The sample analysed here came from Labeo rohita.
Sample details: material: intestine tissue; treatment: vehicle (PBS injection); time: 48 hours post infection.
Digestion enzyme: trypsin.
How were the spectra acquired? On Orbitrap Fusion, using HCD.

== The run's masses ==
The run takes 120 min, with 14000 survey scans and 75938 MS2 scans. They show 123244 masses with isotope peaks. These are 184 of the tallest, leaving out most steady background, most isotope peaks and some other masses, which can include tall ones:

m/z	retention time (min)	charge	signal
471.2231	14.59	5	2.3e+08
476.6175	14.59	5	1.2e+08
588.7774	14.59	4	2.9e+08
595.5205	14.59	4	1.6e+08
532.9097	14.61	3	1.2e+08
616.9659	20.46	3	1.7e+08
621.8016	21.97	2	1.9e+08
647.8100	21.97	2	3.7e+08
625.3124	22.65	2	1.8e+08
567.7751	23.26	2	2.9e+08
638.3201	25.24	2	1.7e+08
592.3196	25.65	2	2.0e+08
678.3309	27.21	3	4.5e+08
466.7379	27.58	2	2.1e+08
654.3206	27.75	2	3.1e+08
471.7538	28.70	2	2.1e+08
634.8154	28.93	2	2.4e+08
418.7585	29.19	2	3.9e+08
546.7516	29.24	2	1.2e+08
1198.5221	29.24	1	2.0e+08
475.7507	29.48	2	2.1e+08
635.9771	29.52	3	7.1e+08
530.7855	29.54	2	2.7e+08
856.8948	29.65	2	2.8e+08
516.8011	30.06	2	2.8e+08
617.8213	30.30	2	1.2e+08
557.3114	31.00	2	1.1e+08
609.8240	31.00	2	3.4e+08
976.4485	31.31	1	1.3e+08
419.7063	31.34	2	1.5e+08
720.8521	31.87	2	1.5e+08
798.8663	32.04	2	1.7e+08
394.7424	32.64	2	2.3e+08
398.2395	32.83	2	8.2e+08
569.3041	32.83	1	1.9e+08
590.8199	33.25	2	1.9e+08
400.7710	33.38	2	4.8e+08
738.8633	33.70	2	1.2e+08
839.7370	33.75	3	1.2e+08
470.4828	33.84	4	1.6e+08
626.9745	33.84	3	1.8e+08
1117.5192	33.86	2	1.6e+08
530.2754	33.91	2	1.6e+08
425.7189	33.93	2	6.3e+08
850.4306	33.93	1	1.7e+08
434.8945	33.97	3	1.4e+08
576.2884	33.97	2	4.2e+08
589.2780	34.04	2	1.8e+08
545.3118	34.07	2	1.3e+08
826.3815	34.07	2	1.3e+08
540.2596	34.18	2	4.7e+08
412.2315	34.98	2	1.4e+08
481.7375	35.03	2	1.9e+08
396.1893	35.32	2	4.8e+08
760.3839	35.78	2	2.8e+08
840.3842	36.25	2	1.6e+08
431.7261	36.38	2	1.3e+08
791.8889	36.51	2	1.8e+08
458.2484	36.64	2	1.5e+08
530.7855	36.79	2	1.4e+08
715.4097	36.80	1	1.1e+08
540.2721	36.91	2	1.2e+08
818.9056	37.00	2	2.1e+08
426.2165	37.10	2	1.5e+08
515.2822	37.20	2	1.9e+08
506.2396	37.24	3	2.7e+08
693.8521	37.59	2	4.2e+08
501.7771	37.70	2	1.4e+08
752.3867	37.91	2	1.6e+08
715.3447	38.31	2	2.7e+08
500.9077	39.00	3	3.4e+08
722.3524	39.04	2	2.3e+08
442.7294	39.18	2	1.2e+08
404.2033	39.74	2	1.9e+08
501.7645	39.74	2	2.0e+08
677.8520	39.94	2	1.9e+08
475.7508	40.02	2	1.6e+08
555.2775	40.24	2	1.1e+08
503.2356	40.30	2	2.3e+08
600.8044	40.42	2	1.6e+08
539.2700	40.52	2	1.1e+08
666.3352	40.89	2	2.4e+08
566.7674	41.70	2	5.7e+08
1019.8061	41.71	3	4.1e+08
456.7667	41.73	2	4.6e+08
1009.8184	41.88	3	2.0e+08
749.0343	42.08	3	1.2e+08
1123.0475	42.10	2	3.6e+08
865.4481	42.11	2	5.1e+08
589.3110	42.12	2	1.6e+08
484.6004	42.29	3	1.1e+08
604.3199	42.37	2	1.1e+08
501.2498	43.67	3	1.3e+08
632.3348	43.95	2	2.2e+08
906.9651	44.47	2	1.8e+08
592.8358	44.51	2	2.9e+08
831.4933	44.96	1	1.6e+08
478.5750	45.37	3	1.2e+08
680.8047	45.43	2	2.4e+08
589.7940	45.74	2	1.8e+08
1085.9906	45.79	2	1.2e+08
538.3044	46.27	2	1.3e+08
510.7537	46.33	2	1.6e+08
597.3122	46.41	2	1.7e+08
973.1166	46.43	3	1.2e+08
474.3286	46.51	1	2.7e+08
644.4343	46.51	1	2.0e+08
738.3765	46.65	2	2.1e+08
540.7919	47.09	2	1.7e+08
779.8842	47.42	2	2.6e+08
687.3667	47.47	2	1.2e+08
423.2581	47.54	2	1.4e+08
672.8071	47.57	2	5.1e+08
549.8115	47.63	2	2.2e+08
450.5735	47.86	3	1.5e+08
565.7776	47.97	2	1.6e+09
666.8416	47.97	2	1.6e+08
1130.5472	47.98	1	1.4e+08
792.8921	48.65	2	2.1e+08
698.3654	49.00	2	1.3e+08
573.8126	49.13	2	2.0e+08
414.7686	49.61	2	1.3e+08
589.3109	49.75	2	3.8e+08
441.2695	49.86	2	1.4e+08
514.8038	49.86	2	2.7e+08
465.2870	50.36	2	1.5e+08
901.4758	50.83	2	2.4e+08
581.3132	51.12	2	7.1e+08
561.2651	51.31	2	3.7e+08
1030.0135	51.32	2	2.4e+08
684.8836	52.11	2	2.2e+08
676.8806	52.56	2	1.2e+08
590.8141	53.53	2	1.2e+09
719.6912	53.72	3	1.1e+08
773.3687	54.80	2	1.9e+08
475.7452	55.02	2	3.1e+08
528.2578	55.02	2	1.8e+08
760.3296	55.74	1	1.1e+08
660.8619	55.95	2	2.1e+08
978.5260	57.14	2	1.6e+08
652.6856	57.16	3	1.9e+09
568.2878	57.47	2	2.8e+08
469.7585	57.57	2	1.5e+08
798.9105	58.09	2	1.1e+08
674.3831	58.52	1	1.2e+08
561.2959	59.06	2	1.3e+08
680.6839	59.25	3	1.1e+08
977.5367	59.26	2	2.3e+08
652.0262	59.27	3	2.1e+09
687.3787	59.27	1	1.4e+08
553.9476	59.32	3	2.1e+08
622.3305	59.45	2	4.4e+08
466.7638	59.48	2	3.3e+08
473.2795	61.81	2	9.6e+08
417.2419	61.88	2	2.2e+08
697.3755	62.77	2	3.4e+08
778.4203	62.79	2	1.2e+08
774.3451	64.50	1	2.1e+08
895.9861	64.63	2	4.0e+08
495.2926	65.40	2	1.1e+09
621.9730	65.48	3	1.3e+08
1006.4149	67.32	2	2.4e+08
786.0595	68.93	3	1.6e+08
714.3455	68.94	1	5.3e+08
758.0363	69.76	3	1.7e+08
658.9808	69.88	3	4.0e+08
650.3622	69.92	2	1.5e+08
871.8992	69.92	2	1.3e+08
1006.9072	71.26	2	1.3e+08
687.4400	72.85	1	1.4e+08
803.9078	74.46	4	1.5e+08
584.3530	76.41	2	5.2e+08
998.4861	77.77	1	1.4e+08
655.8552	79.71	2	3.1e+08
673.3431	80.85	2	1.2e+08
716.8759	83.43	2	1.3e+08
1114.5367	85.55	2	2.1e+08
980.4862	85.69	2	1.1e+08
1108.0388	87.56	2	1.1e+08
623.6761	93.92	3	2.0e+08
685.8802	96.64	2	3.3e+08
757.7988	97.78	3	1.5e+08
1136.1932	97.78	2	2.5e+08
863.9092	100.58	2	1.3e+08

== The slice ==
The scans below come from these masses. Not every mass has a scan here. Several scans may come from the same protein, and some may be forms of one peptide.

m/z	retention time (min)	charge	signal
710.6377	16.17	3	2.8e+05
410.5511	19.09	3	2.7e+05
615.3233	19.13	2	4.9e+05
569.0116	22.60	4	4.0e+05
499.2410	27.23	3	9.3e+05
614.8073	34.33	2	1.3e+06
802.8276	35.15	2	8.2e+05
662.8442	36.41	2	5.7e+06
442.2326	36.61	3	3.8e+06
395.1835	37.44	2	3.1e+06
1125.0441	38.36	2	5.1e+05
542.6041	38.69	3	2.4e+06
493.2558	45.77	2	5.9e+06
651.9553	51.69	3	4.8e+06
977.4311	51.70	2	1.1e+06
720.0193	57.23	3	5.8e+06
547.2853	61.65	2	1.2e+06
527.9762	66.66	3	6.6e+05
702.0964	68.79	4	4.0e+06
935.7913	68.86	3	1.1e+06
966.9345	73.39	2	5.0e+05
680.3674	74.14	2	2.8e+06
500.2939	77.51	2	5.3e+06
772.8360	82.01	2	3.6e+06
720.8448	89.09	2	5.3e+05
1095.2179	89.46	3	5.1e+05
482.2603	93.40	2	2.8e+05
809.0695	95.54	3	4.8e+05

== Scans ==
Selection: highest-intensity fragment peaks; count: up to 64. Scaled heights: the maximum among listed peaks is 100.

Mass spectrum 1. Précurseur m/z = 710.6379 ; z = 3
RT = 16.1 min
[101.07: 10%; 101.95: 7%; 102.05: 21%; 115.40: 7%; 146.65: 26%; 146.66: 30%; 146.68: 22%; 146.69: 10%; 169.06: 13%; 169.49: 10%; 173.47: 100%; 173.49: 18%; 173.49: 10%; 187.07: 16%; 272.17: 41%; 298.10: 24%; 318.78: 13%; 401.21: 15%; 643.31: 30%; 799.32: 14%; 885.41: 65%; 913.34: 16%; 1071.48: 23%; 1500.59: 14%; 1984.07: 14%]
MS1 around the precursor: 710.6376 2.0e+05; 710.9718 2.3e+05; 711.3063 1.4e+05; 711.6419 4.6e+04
Peaks accounted for:
- y2 +PR, 272.17
- y3 +E, 401.21
- y5 +NQ, 643.31
- y8 +GGQ, 885.41
- y10 +GE, 1071.48
- b2 +EG, 187.07
- b2-H2O, 169.06
- b3-H2O, 298.10
- b7-H2O, 799.32
- a1, 102.05
- Q immonium, 101.07
Suggested sequence: EGEEDKENQGEGGQNQEPR
Probability: 0.90
Lower-ranked matches: none

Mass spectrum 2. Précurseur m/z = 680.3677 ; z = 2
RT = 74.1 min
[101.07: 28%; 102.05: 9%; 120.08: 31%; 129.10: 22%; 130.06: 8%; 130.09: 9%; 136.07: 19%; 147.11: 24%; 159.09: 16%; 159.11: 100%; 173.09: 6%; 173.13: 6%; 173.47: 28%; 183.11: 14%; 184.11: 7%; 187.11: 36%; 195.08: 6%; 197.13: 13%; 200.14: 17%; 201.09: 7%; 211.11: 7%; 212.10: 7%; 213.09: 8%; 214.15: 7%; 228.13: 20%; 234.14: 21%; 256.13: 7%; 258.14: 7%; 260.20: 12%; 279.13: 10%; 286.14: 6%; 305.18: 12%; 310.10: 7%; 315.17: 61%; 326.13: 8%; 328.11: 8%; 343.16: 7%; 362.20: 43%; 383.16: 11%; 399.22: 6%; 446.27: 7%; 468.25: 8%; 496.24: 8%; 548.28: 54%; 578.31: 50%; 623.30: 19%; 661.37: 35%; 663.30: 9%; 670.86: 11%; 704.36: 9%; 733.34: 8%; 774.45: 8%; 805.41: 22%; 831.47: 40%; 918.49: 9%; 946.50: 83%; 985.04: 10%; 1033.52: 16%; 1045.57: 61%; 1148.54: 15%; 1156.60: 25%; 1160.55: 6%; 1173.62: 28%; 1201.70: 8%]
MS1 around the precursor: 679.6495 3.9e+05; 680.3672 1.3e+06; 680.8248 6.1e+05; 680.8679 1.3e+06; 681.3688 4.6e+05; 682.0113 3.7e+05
Peaks accounted for:
- y1 +K, 147.11
- y2 +S, 234.14
- y3 +A, 305.18
- y4 +G, 362.20
- y5 +W, 548.28
- y6 +L, 661.37
- y7 +L, 774.45
- y8 +G, 831.47
- y9 +D, 946.50
- y10 +V, 1045.57
- y11 +Q, 1173.62
- b2 +SV, 187.11
- b3 +Q, 315.17
- y1-H2O, 129.10
- y1-NH3, 130.09
- y11-NH3, 1156.60
- y11-H2O(2+), 578.31
- a2, 159.11
- VQ-CO internal, 200.14
- VQ internal, 228.13
- DGL internal, 286.14
- QVD internal, 343.16
- DGLL internal, 399.22
- Q immonium, 101.07
- W immonium, 159.09
Suggested sequence: SVQVDGLLWGASK
Probability: 0.99
Lower-ranked matches: none

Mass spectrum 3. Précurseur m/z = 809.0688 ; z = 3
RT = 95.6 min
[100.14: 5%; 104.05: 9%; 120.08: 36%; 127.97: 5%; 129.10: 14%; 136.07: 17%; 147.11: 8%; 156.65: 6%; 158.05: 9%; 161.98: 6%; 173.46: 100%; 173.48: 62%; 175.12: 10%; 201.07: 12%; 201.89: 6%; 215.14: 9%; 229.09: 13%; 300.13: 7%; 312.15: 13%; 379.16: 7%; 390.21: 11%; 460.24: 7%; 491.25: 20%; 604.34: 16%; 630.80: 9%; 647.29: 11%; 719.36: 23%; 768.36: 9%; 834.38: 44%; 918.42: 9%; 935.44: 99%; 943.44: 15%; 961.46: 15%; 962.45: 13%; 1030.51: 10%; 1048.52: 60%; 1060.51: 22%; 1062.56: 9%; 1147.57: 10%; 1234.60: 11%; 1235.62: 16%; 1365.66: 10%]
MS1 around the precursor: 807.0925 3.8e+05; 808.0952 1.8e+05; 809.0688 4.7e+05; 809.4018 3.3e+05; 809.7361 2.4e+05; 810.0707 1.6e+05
Peaks accounted for:
- y1 +R, 175.12
- y4 +SAG, 390.21
- y5 +T, 491.25
- y6 +L, 604.34
- y7 +D, 719.36
- y8 +D, 834.38
- y9 +T, 935.44
- y10 +L, 1048.52
- y11 +V, 1147.57
- y12 +S, 1234.60
- y13 +M, 1365.66
- b9, 961.46
- b10 +V, 1060.51
- y9-NH3, 918.42
- y10-H2O, 1030.51
- b3-H2O, 312.15
- b9-H2O, 943.44
- b12-H2O(2+), 630.80
- LT internal, 215.14
- M immonium, 104.05
- F immonium, 120.08
Suggested sequence: ESLSKPGDFVMSVLTDDLTSAGR
Probability: 0.99
Lower-ranked matches: none

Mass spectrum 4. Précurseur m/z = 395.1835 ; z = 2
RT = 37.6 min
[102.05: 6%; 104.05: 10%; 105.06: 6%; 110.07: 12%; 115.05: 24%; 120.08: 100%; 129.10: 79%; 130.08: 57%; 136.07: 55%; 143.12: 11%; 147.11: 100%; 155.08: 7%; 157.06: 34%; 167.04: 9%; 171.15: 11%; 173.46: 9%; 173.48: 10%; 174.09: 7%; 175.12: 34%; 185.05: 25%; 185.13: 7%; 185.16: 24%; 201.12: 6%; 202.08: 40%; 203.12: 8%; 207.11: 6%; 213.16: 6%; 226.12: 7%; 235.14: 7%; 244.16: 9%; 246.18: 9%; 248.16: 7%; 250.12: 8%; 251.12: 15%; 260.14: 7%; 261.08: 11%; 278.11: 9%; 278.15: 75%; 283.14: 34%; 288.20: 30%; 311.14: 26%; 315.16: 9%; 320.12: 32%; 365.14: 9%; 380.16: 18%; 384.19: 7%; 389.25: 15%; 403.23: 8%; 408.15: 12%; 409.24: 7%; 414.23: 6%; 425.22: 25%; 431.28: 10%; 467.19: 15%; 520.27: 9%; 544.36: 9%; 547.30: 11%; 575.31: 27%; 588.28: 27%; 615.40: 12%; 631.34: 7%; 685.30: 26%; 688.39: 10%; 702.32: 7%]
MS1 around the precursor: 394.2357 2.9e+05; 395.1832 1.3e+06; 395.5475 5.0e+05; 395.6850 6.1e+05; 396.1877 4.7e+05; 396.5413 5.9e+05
Peaks accounted for: -
Suggested sequence: no reliable match

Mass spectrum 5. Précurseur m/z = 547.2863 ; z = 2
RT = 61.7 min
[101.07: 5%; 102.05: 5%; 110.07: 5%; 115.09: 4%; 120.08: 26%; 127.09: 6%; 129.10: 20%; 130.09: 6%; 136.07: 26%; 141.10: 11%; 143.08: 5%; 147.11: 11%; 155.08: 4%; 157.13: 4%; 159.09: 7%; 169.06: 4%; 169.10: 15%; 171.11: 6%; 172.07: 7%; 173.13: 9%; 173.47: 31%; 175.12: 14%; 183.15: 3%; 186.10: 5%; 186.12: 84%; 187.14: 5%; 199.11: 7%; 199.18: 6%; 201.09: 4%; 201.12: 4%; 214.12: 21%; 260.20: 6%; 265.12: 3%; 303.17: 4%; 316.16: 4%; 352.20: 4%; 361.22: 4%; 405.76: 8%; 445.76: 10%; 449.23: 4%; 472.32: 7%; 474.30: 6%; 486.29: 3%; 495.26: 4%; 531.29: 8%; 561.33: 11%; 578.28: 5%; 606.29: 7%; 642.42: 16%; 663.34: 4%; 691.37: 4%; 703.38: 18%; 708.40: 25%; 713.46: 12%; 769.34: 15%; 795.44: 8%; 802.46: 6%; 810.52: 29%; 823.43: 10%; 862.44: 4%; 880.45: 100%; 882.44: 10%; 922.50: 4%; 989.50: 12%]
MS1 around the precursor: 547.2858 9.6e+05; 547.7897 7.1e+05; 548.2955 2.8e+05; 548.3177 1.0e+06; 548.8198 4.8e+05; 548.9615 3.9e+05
Peaks accounted for:
- y1 +R, 175.12
- y3 +SV, 361.22
- y4 +L, 474.30
- y5 +S, 561.33
- y6 +F, 708.40
- y7 +D, 823.43
- y8 +G, 880.45
- b2 +NV, 214.12
- y8-H2O, 862.44
- a2, 186.12
- SL-CO internal, 173.13
- SL internal, 201.12
- F immonium, 120.08
Suggested sequence: NVGDFSLSVR
Probability: 0.99
Lower-ranked matches: none

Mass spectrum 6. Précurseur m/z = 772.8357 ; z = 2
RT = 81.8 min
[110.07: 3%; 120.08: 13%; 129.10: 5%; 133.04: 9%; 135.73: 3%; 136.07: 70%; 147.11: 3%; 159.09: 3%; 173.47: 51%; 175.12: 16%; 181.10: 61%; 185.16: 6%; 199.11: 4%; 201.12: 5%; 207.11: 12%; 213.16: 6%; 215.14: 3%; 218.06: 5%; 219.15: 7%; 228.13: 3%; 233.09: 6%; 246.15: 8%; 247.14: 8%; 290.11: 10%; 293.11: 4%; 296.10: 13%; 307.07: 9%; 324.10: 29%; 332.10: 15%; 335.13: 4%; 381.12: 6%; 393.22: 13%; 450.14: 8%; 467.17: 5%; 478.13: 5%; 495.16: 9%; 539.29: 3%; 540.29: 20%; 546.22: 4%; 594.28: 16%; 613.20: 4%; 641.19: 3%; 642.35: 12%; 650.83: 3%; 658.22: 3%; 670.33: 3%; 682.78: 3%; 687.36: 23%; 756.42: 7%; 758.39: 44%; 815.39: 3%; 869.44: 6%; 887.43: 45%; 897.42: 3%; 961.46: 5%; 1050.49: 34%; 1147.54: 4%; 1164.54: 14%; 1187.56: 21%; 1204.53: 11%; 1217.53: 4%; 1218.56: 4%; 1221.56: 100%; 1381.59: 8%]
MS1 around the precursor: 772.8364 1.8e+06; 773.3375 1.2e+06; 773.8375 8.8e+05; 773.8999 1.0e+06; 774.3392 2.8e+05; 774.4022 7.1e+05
Peaks accounted for:
- y1 +R, 175.12
- y2 +A, 246.15
- y3 +F, 393.22
- y4 +F, 540.29
- y5 +F, 687.36
- y6 +A, 758.39
- y7 +E, 887.43
- y8 +Y, 1050.49
- y9 +N, 1164.54
- y10 +G, 1221.56
- y11 +C(cam), 1381.59
- b2 +YC(cam), 324.10
- b3 +G, 381.12
- b4 +N, 495.16
- b5 +Y, 658.22
- y5-NH3, 670.33
- y10-NH3, 1204.53
- y11-NH3(2+), 682.78
- b4-NH3, 478.13
- b5-NH3, 641.19
- a2, 296.10
- a4, 467.17
- C(cam)G internal, 218.06
- YE internal, 293.11
- C(cam)GN internal, 332.10
- GNY internal, 335.13
- F immonium, 120.08
- C(cam) immonium, 133.04
- Y immonium, 136.07
Suggested sequence: YC(cam)GNYEAFFFAR
Probability: 0.99
Lower-ranked matches: none

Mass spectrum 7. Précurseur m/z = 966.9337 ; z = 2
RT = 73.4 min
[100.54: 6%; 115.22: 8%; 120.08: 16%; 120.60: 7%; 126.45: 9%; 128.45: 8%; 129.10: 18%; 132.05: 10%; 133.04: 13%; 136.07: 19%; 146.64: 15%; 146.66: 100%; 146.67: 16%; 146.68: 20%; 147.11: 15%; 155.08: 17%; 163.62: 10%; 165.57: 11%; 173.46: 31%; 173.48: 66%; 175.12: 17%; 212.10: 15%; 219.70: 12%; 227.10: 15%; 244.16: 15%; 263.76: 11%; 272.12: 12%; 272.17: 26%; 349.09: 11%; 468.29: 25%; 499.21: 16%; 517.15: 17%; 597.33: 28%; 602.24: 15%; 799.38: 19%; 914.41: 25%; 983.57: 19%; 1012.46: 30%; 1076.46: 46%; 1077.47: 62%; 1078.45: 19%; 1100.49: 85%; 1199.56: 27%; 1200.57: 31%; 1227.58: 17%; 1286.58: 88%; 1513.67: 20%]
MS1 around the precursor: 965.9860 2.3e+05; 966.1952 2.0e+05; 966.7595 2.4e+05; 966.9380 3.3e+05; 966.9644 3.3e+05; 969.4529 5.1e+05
Peaks accounted for:
- y1 +R, 175.12
- y2 +P, 272.17
- y4 +PV, 468.29
- y5 +E, 597.33
- y7 +SD, 799.38
- y8 +D, 914.41
- y9 +W, 1100.49
- y10 +V, 1199.56
- y11 +S, 1286.58
- b5-NH3, 517.15
- C(cam) immonium, 133.04
- y10 M+1, 1200.57
Suggested sequence: AGMC(cam)NLSVWDSDEPVPR
Probability: 0.99
Lower-ranked matches: none

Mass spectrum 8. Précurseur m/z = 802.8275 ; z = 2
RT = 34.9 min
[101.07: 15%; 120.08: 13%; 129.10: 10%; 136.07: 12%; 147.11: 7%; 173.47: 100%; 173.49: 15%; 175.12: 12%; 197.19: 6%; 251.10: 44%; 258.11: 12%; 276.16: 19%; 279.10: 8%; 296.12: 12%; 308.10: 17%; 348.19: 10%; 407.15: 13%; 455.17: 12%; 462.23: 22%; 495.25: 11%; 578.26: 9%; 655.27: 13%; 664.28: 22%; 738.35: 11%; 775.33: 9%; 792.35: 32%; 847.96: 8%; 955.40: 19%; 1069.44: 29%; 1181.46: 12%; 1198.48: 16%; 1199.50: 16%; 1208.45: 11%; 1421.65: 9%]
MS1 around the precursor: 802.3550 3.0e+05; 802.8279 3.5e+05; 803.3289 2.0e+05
Peaks accounted for:
- y1 +R, 175.12
- y2 +T, 276.16
- y4 +GE, 462.23
- y6 +SD, 664.28
- y7 +Q, 792.35
- y8 +Y, 955.40
- y9 +N, 1069.44
- y10 +E, 1198.48
- b2 +DY, 279.10
- b3 +Q, 407.15
- y10-NH3, 1181.46
- y11-NH3(2+), 655.27
- a2, 251.10
- QE internal, 258.11
- Q immonium, 101.07
- Y immonium, 136.07
Suggested sequence: DYQENYQSDGETR
Probability: 0.99
Lower-ranked matches: none

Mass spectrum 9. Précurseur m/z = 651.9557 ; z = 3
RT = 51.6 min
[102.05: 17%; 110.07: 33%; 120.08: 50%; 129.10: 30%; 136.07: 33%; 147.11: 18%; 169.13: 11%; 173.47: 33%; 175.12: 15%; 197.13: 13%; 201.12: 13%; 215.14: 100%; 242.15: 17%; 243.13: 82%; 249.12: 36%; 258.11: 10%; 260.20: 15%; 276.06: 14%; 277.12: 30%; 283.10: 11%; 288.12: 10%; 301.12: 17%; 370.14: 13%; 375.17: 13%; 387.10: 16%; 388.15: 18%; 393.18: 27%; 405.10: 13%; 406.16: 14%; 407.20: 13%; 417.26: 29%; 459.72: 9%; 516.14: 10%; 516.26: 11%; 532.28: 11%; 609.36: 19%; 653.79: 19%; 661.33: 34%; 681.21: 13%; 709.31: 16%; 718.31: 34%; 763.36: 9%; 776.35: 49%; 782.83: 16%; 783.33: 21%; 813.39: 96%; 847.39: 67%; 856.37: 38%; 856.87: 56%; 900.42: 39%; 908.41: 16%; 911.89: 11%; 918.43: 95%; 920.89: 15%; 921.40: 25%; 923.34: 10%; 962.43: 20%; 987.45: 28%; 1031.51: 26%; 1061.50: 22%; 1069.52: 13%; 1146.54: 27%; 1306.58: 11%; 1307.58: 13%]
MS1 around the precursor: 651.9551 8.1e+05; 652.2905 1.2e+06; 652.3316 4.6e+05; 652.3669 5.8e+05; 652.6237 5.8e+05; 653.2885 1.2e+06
Peaks accounted for:
- y1 +K, 147.11
- y3 +NR, 417.26
- y4 +D, 532.28
- y5 +E, 661.33
- y6 +D, 776.35
- y7 +A, 847.39
- y8 +A, 918.43
- y8(2+), 459.72
- y9 +I, 1031.51
- y9(2+), 516.26
- y10 +D, 1146.54
- y11 +C(cam), 1306.58
- y11(2+), 653.79
- y12(2+) +E, 718.31
- y13(2+) +E, 782.83
- y14(2+) +F, 856.37
- y15(2+) +E, 920.89
- b2 +IE, 243.13
- b7, 923.34
- y1-H2O, 129.10
- y8-H2O, 900.42
- y12-H2O(2+), 709.31
- y15-H2O(2+), 911.89
- a2, 215.14
- EF-CO internal, 249.12
- C(cam)D internal, 276.06
- EF internal, 277.12
- EC(cam)D-H2O internal, 387.10
- EFE-H2O internal, 388.15
- EC(cam)D internal, 405.10
- EFE internal, 406.16
- E immonium, 102.05
- F immonium, 120.08
- y13(2+) M+1, 783.33
- y14(2+) M+1, 856.87
- y11 M+1, 1307.58
Suggested sequence: IEFEEC(cam)DIAADEDNRK
Probability: 0.99
Lower-ranked matches: none

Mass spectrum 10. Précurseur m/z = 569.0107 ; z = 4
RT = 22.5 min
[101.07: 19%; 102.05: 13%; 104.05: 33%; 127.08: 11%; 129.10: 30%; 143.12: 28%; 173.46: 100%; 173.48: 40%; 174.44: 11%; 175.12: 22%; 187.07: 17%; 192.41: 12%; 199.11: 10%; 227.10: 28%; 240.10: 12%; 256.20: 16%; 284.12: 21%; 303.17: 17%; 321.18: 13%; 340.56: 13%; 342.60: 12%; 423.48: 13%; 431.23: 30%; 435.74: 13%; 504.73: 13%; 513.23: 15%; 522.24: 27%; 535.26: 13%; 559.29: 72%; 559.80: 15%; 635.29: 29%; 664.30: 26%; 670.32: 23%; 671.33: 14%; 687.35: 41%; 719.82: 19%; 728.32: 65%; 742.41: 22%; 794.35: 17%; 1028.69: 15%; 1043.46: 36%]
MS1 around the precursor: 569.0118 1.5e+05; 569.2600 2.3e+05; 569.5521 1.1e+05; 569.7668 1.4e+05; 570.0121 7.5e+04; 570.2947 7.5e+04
Peaks accounted for:
- y1 +R, 175.12
- y2 +Q, 303.17
- y3 +Q, 431.23
- y4 +Q, 559.29
- y5 +Q, 687.35
- b9, 1043.46
- b9(2+), 522.24
- b11(2+) +PE, 635.29
- b13(2+) +GE, 728.32
- y5-NH3, 670.32
- b9-H2O(2+), 513.23
- b13-NH3(2+), 719.82
- a1, 102.05
- EG internal, 187.07
- PE-CO internal, 199.11
- PE internal, 227.10
- PEG internal, 284.12
- Q immonium, 101.07
- M immonium, 104.05
Suggested sequence: EKREEGENAPEGEMQQQQR
Probability: 0.90
Lower-ranked matches: none

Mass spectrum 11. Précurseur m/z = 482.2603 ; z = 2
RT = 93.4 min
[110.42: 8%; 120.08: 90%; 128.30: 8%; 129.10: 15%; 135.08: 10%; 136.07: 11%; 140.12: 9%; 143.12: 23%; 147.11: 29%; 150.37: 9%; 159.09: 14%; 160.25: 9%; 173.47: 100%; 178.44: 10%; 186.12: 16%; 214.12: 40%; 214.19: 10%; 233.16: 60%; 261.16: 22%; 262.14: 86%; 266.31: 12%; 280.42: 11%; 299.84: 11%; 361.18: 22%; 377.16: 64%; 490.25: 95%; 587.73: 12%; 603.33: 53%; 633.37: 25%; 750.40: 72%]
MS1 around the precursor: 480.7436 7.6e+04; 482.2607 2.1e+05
Peaks accounted for: -
Suggested sequence: no reliable match

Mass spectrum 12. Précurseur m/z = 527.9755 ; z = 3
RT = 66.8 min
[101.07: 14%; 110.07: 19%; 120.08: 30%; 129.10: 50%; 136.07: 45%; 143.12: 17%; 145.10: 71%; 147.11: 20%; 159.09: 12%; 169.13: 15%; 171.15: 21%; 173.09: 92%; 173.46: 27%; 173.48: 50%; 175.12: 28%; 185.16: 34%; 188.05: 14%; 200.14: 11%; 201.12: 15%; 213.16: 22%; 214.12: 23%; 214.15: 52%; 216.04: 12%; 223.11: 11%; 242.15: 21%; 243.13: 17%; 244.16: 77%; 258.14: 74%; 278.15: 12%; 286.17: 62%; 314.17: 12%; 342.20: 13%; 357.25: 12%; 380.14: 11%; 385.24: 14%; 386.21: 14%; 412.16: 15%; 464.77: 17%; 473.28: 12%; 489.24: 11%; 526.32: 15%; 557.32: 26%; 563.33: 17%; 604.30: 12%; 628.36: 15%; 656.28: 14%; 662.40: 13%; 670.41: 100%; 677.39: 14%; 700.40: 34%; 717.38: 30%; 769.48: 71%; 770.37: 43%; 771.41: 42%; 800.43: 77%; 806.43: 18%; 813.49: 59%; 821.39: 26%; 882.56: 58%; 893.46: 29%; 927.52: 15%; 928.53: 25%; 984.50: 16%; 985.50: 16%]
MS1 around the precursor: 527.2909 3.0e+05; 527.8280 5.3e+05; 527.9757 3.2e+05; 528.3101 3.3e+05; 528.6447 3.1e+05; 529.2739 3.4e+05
Peaks accounted for:
- y1 +R, 175.12
- y6, 800.43
- y7 +K, 928.53
- y7(2+), 464.77
- y10(2+) +EVV, 628.36
- b2 +VN, 214.12
- y3-H2O, 386.21
- Q immonium, 101.07
- W immonium, 159.09
Suggested sequence: VNLEVVKPWITQR
Probability: 0.90
Lower-ranked matches: none
Looks chimeric with: TALVLEALPK/2 at m/z 527.83, with y1 147.11, b2 173.09, y2 244.16, b3 286.17, y3 357.25, b4 385.24, y5 557.32, y6 670.41, y7 769.48, y8 882.56

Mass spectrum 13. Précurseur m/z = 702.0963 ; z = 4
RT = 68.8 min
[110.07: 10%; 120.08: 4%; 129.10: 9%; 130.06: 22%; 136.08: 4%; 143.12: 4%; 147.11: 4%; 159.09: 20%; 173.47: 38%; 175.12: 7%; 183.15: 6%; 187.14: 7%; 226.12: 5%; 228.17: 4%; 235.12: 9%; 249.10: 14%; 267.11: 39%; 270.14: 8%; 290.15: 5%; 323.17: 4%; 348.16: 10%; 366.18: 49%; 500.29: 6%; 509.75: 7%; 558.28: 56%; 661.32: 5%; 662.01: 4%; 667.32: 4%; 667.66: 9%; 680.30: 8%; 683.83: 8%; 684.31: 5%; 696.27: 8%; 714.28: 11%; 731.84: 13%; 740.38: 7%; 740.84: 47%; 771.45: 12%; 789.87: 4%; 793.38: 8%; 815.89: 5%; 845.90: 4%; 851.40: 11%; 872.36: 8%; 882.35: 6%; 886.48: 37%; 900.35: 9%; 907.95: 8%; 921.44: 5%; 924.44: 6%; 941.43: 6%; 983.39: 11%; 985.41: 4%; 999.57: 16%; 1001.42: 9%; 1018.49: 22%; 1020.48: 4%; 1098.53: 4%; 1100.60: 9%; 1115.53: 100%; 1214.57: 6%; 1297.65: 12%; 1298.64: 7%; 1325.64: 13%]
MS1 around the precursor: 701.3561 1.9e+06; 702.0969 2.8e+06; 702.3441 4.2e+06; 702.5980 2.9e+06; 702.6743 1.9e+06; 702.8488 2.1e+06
Peaks accounted for:
- y1 +R, 175.12
- y2 +D, 290.15
- y5 +FNE, 680.30
- y6 +I, 793.38
- y7 +Q, 921.44
- y8 +P, 1018.49
- y8(2+), 509.75
- y9(2+) +P, 558.28
- b2 +EH, 267.11
- b3 +V, 366.18
- b12(2+), 683.83
- b13(2+) +N, 740.84
- b15(2+) +PL, 845.90
- b2-H2O, 249.10
- b3-H2O, 348.16
- b13-H2O(2+), 731.84
- PQ internal, 226.12
- PPQ internal, 323.17
- H immonium, 110.07
- F immonium, 120.08
Suggested sequence: EHVPEDFRPTTGNPLPPQIFNEDR
Probability: 0.90
Lower-ranked matches: none

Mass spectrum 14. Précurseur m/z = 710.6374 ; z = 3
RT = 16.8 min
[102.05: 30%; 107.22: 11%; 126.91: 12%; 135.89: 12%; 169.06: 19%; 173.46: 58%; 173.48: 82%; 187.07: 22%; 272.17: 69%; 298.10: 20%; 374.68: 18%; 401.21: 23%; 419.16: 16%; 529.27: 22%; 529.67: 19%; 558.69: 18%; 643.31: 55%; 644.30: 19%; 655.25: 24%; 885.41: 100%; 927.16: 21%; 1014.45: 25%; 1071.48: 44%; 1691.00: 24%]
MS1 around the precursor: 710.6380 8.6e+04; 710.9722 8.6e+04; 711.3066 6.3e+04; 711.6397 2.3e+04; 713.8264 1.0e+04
The same precursor as scan 1. Recurring here: that scan's b2, y2, y3, y5, y8 and y10.
Peaks accounted for:
- y2 +PR, 272.17
- y3 +E, 401.21
- y4 +Q, 529.27
- y5 +N, 643.31
- y8 +GGQ, 885.41
- y9 +E, 1014.45
- y10 +G, 1071.48
- b2 +EG, 187.07
- b2-H2O, 169.06
- b3-H2O, 298.10
- a1, 102.05
Suggested sequence: EGEEDKENQGEGGQNQEPR
Probability: 0.90
Lower-ranked matches: none

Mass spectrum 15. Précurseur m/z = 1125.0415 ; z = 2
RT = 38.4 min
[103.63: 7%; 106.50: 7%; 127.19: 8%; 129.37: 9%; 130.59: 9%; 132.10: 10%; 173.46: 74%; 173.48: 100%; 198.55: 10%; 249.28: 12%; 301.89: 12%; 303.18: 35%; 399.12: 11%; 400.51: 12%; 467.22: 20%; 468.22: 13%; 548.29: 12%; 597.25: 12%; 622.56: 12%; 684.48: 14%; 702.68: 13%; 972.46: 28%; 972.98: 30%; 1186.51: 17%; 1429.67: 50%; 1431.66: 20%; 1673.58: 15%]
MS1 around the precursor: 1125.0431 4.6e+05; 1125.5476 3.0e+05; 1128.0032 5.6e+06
Peaks accounted for: -
Suggested sequence: none found

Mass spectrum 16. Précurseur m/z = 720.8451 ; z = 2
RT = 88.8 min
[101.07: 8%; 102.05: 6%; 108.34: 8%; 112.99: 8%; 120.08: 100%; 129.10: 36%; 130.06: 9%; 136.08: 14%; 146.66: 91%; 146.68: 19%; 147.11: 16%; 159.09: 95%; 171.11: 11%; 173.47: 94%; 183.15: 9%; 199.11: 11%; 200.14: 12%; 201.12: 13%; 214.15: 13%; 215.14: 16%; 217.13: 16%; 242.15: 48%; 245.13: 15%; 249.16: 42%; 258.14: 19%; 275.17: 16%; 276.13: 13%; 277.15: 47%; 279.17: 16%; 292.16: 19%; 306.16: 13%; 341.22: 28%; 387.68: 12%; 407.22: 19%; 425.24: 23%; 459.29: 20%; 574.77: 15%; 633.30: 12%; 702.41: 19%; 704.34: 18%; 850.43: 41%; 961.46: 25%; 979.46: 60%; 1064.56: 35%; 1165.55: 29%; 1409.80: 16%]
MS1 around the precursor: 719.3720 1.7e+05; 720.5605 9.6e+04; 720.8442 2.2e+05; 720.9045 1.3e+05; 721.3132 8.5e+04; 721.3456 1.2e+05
Peaks accounted for:
- y1 +K, 147.11
- y2 +Q, 275.17
- y4 +AL, 459.29
- y7 +EFD, 850.43
- y8 +E, 979.46
- y9 +W, 1165.55
- b3 +AGF, 276.13
- y1-H2O, 129.10
- y2-NH3, 258.14
- y8-H2O, 961.46
- a2, 101.07
- E immonium, 102.05
- F immonium, 120.08
- W immonium, 159.09
Suggested sequence: AGFWEEFDALQK
Probability: 0.99
Lower-ranked matches: none

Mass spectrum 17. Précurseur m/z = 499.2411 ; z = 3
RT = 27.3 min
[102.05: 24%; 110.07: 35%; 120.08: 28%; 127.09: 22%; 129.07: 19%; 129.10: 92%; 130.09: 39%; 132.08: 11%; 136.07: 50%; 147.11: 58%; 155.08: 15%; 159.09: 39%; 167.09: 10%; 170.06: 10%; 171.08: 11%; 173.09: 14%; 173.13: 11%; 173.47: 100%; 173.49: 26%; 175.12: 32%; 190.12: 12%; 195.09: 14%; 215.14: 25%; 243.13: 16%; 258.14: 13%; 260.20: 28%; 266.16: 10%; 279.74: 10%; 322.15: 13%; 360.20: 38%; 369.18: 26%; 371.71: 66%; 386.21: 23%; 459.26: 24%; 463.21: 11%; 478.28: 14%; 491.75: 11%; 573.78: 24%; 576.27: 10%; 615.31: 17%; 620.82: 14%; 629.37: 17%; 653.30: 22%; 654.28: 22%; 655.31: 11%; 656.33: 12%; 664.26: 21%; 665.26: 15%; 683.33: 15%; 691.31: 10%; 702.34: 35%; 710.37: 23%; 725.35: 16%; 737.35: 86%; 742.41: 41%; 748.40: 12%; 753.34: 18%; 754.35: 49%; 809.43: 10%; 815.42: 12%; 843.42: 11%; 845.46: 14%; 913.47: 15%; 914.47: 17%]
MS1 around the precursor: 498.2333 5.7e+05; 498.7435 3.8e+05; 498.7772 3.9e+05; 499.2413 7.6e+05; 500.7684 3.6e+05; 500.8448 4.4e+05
Peaks accounted for:
- y1 +K, 147.11
- y6, 615.31
- y7 +S, 702.34
- y8 +L, 815.42
- y11(2+) +HGH, 573.78
- y12(2+) +Y, 655.31
- y1-H2O, 129.10
- y1-NH3, 130.09
- y2-H2O, 258.14
- a2, 322.15
- E immonium, 102.05
- H immonium, 110.07
- Y immonium, 136.07
- W immonium, 159.09
Suggested sequence: WYHGHLSGPNAEK
Probability: 0.99
Lower-ranked matches: none

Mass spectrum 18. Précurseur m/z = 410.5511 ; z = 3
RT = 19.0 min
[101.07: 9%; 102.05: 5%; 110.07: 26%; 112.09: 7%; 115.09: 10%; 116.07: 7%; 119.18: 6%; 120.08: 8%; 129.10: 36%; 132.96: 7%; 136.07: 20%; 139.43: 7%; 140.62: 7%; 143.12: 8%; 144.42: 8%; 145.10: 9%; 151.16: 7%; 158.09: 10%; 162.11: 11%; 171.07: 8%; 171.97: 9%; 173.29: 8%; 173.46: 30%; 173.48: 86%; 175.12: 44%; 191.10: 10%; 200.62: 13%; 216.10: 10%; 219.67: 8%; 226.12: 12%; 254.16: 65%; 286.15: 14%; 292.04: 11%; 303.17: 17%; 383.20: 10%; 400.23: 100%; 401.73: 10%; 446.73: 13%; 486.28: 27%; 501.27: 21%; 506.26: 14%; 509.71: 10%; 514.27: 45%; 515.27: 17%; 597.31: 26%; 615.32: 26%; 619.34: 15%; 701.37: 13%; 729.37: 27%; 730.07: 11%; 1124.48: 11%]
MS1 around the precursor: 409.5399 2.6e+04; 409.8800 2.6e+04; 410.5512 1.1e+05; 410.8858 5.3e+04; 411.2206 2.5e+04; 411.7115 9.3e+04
Peaks accounted for:
- y1 +R, 175.12
- y2 +Q, 303.17
- y3 +P, 400.23
- y3(2+), 200.62
- y4 +T, 501.27
- b2 +RP, 254.16
- b4 +PY, 514.27
- b5 +T, 615.32
- b6 +N, 729.37
- y1-NH3, 158.09
- y2-NH3, 286.15
- y3-NH3, 383.20
- b5-H2O, 597.31
- a4, 486.28
- a6, 701.37
- TN internal, 216.10
- PQ internal, 226.12
- Q immonium, 101.07
- R-NH3 immonium, 112.09
- Y immonium, 136.07
Suggested sequence: RPPYTNTPQR
Probability: 0.99
Lower-ranked matches: none

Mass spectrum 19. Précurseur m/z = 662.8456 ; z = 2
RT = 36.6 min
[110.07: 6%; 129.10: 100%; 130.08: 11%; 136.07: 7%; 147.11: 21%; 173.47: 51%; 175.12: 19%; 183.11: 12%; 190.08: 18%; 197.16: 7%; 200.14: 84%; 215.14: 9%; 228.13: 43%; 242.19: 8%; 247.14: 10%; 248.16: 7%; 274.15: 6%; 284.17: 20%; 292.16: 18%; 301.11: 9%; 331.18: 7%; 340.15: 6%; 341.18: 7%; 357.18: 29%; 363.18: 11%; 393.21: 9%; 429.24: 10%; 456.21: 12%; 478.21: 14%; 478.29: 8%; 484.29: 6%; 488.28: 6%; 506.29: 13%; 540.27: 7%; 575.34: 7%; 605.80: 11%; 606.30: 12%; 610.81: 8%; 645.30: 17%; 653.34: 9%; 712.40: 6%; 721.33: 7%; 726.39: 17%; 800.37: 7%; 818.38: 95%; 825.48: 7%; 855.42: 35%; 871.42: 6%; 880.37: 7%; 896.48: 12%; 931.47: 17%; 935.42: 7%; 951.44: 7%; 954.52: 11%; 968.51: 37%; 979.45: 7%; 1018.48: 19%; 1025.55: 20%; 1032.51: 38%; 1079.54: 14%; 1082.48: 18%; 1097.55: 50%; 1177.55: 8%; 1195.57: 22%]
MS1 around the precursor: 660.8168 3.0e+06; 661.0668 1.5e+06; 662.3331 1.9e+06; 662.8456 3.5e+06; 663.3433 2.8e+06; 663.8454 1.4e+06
Peaks accounted for:
- y1 +K, 147.11
- y2 +H, 284.17
- y6, 726.39
- y7 +E, 855.42
- y8 +L, 968.51
- y9 +E, 1097.55
- b2 +NL, 228.13
- b3 +E, 357.18
- y1-H2O, 129.10
- y1-NH3, 130.08
- y9-H2O, 1079.54
- y9-H2O(2+), 540.27
- b3-NH3, 340.15
- a2, 200.14
- H immonium, 110.07
Suggested sequence: NLELENQSLHK
Probability: 0.99
Lower-ranked matches: none
Looks chimeric with: KYTLPSGVDSEK/2 at m/z 662.34, with b2 292.16, y3 363.18, b3 393.21, y4 478.21, b4 506.29, y7 721.33, y8 818.38, y9 931.47, y10 1032.51, y11 1195.57

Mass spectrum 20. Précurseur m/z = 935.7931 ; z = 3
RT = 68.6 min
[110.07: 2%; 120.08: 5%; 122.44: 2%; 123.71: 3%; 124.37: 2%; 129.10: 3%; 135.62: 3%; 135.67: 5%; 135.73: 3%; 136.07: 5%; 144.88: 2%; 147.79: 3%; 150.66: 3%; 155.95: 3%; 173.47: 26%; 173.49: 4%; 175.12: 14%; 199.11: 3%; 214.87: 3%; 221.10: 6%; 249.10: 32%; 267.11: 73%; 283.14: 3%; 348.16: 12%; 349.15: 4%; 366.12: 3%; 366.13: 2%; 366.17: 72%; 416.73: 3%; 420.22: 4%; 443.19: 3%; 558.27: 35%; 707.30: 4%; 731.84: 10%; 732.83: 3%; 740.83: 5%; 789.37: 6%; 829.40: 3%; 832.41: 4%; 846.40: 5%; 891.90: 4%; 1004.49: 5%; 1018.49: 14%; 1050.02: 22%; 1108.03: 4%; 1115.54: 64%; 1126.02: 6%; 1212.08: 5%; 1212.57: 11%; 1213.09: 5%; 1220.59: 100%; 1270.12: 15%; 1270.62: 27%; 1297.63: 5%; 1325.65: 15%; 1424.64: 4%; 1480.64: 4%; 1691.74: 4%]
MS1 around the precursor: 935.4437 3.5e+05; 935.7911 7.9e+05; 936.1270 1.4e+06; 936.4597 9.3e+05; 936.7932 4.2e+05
The same neutral mass as scan 13, in a different charge state and at about the same time. Recurring here: scan 13's b2, b3, b13(2+), y1, y8 and y9(2+).
Peaks accounted for:
- y1 +R, 175.12
- y8, 1018.49
- y9 +P, 1115.54
- y9(2+), 558.27
- y18(2+), 1050.02
- y21(2+) +PED, 1220.59
- y22(2+) +V, 1270.12
- b2 +EH, 267.11
- b3 +V, 366.17
- b6 +PED, 707.30
- b13(2+), 740.83
- b14(2+) +P, 789.37
- y21-NH3(2+), 1212.08
- b2-H2O, 249.10
- b3-H2O, 348.16
- b13-H2O(2+), 731.84
- PT internal, 199.11
- H immonium, 110.07
- F immonium, 120.08
- y21-NH3(2+) M+1, 1212.57
- y22(2+) M+1, 1270.62
Suggested sequence: EHVPEDFRPTTGNPLPPQIFNEDR
Probability: 0.90
Lower-ranked matches: none

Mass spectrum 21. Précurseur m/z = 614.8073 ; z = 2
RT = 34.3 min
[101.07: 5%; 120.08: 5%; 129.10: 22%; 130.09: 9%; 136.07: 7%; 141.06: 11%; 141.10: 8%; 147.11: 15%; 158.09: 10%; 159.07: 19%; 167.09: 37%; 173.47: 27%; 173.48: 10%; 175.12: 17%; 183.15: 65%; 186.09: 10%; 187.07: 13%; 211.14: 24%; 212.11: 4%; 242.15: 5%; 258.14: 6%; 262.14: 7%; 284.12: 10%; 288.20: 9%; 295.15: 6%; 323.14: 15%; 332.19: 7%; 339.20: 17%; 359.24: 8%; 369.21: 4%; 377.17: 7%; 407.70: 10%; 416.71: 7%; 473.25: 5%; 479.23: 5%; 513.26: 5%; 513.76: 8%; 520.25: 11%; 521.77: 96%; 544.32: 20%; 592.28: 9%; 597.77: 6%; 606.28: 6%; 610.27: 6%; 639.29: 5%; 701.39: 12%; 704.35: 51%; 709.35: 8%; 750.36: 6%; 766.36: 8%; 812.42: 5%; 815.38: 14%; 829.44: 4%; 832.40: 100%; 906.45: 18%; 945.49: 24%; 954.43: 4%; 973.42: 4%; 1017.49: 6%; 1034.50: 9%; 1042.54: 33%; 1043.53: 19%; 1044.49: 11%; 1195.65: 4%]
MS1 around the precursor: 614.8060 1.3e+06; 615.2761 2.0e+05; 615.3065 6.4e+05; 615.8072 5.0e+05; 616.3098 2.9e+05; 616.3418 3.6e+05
Peaks accounted for:
- y1 +R, 175.12
- y2 +I, 288.20
- y3 +A, 359.24
- y5 +GQ, 544.32
- y6 +C(cam), 704.35
- y7 +Q, 832.40
- y7(2+), 416.71
- y8 +I, 945.49
- y8(2+), 473.25
- y9 +P, 1042.54
- y9(2+), 521.77
- b2 +GE, 187.07
- b3 +P, 284.12
- y1-NH3, 158.09
- y7-NH3, 815.38
- y9-NH3(2+), 513.26
- a2, 159.07
- PI-CO internal, 183.15
- GQ internal, 186.09
- PI internal, 211.14
- IQ internal, 242.15
- PIQ internal, 339.20
- Q immonium, 101.07
Suggested sequence: GEPIQC(cam)GQAIR
Probability: 0.99
Lower-ranked matches: none

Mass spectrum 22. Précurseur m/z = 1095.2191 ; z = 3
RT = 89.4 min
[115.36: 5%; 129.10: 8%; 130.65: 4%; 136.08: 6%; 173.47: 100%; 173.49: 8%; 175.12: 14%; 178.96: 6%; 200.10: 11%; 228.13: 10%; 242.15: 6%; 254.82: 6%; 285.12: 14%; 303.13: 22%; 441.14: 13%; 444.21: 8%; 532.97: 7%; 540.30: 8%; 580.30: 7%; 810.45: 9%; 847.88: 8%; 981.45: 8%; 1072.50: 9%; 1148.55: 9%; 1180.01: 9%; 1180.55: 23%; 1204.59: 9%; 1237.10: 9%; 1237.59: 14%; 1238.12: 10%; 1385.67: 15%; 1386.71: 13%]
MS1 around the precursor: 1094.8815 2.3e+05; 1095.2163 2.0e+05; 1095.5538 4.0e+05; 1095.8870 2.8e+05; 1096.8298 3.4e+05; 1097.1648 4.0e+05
Peaks accounted for: -
Suggested sequence: no reliable match

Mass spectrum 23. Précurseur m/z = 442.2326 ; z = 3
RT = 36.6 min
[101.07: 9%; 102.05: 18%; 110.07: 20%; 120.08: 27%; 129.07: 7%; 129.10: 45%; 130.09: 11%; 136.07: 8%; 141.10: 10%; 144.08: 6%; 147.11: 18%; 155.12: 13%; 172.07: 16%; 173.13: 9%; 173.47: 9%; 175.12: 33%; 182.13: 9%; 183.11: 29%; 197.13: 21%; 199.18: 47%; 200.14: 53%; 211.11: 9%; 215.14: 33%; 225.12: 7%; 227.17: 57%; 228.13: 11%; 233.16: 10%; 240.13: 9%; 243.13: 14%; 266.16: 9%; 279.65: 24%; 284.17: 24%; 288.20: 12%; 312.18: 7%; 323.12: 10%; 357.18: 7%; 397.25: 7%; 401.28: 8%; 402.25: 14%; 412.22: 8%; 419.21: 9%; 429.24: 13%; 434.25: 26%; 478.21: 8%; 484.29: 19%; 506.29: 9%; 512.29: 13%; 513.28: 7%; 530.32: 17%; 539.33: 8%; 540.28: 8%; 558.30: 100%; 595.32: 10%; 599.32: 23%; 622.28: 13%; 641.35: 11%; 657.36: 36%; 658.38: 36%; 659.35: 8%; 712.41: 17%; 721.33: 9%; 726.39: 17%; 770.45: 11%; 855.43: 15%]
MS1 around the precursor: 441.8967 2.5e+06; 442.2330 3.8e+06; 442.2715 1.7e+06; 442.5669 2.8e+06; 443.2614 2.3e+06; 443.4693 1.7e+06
Same neutral mass as scan 19, in a different charge state and at about the same time. Shared peaks include scan 19's b2, b3, y1, y2, y6 and y7.
Peaks accounted for:
- y1 +K, 147.11
- y2 +H, 284.17
- y3 +L, 397.25
- y4 +S, 484.29
- y6 +NQ, 726.39
- y7 +E, 855.43
- b2 +NL, 228.13
- b3 +E, 357.18
- y1-H2O, 129.10
- y1-NH3, 130.09
- y2-H2O, 266.16
- y5-NH3, 595.32
- y7-H2O(2+), 419.21
- y9-H2O(2+), 540.28
- b2-NH3, 211.11
- a2, 200.14
- Q immonium, 101.07
- E immonium, 102.05
- H immonium, 110.07
Suggested sequence: NLELENQSLHK
Probability: 0.99
Lower-ranked matches: none

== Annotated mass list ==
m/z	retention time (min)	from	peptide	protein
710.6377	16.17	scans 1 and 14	EGEEDKENQGEGGQNQEPR	Nuclease-sensitive element-binding 1-like isoform X1 (A0A498LW12)
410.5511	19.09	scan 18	RPPYTNTPQR	Nuclease-sensitive element-binding 1-like isoform X1 (A0A498LW12)
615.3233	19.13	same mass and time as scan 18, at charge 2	RPPYTNTPQR	Nuclease-sensitive element-binding 1-like isoform X1 (A0A498LW12)
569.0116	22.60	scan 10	EKREEGENAPEGEMQQQQR	Nuclease-sensitive element-binding 1-like isoform X1 (A0A498LW12)
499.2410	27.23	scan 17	WYHGHLSGPNAEK	protein-tyrosine-phosphatase (A0A498NJC5)
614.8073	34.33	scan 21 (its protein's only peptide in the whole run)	GEPIQC(cam)GQAIR	Stromal cell-derived factor 2-like protein 1 (A0ABQ8MQ15) (rests on one peptide)
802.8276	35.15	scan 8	DYQENYQSDGETR	Nuclease-sensitive element-binding 1-like isoform X1 (A0A498LW12)
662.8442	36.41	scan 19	NLELENQSLHK	Elongation factor 1-delta isoform X1 (A0A498NSH4)
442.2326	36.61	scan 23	NLELENQSLHK	Elongation factor 1-delta isoform X1 (A0A498NSH4)
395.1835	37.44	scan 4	unknown	-
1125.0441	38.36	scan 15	unknown	-
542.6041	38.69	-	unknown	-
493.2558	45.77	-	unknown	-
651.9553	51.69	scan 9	IEFEEC(cam)DIAADEDNRK	SH3 domain-binding glutamic acid-rich-like protein (A0A498LJ34)
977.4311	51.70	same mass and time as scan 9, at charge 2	IEFEEC(cam)DIAADEDNRK	SH3 domain-binding glutamic acid-rich-like protein (A0A498LJ34)
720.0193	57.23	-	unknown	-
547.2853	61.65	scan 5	NVGDFSLSVR	protein-tyrosine-phosphatase (A0A498NJC5)
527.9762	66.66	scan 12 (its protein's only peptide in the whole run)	VNLEVVKPWITQR	Serine/arginine repetitive matrix protein 1 (A0A498NBJ2) (rests on one peptide)
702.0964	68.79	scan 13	EHVPEDFRPTTGNPLPPQIFNEDR	SH3 domain-binding glutamic acid-rich-like protein (A0A498LJ34)
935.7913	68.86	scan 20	EHVPEDFRPTTGNPLPPQIFNEDR	SH3 domain-binding glutamic acid-rich-like protein (A0A498LJ34)
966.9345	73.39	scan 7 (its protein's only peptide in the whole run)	AGMC(cam)NLSVWDSDEPVPR	Glyoxylate reductase/hydroxypyruvate reductase (A0A498N211) (rests on one peptide)
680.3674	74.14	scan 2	SVQVDGLLWGASK	Elongation factor 1-delta isoform X1 (A0A498NSH4)
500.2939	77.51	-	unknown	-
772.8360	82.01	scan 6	YC(cam)GNYEAFFFAR	SH3 domain-binding glutamic acid-rich-like protein (A0A498LJ34)
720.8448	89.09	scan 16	AGFWEEFDALQK	protein-tyrosine-phosphatase (A0A498NJC5)
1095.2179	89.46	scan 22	unknown	-
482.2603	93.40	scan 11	unknown	-
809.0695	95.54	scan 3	ESLSKPGDFVMSVLTDDLTSAGR	protein-tyrosine-phosphatase (A0A498NJC5)

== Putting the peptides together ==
- Scans 1, 8, 10, 14 and 18: 4 peptides of Nuclease-sensitive element-binding 1-like isoform X1 (ROHU_037250, A0A498LW12). These scans cover residues 137-168, 190-199 and 247-265 of its 312 residues.
- Scans 2, 19 and 23: 2 peptides of Elongation factor 1-delta isoform X1 (ROHU_014578, A0A498NSH4). These scans cover residues 359-369 and 494-506 of its 555 residues.
- Scans 3, 5, 16 and 17: 4 peptides of protein-tyrosine-phosphatase (ROHU_036166, A0A498NJC5). These scans cover residues 1847-1856, 1922-1934, 1949-1971 and 2055-2066 of its 3017 residues.
- Scans 6, 9, 13 and 20: 3 peptides of SH3 domain-binding glutamic acid-rich-like protein (ROHU_011789, A0A498LJ34). These scans cover residues 32-47 and 51-86 of its 116 residues.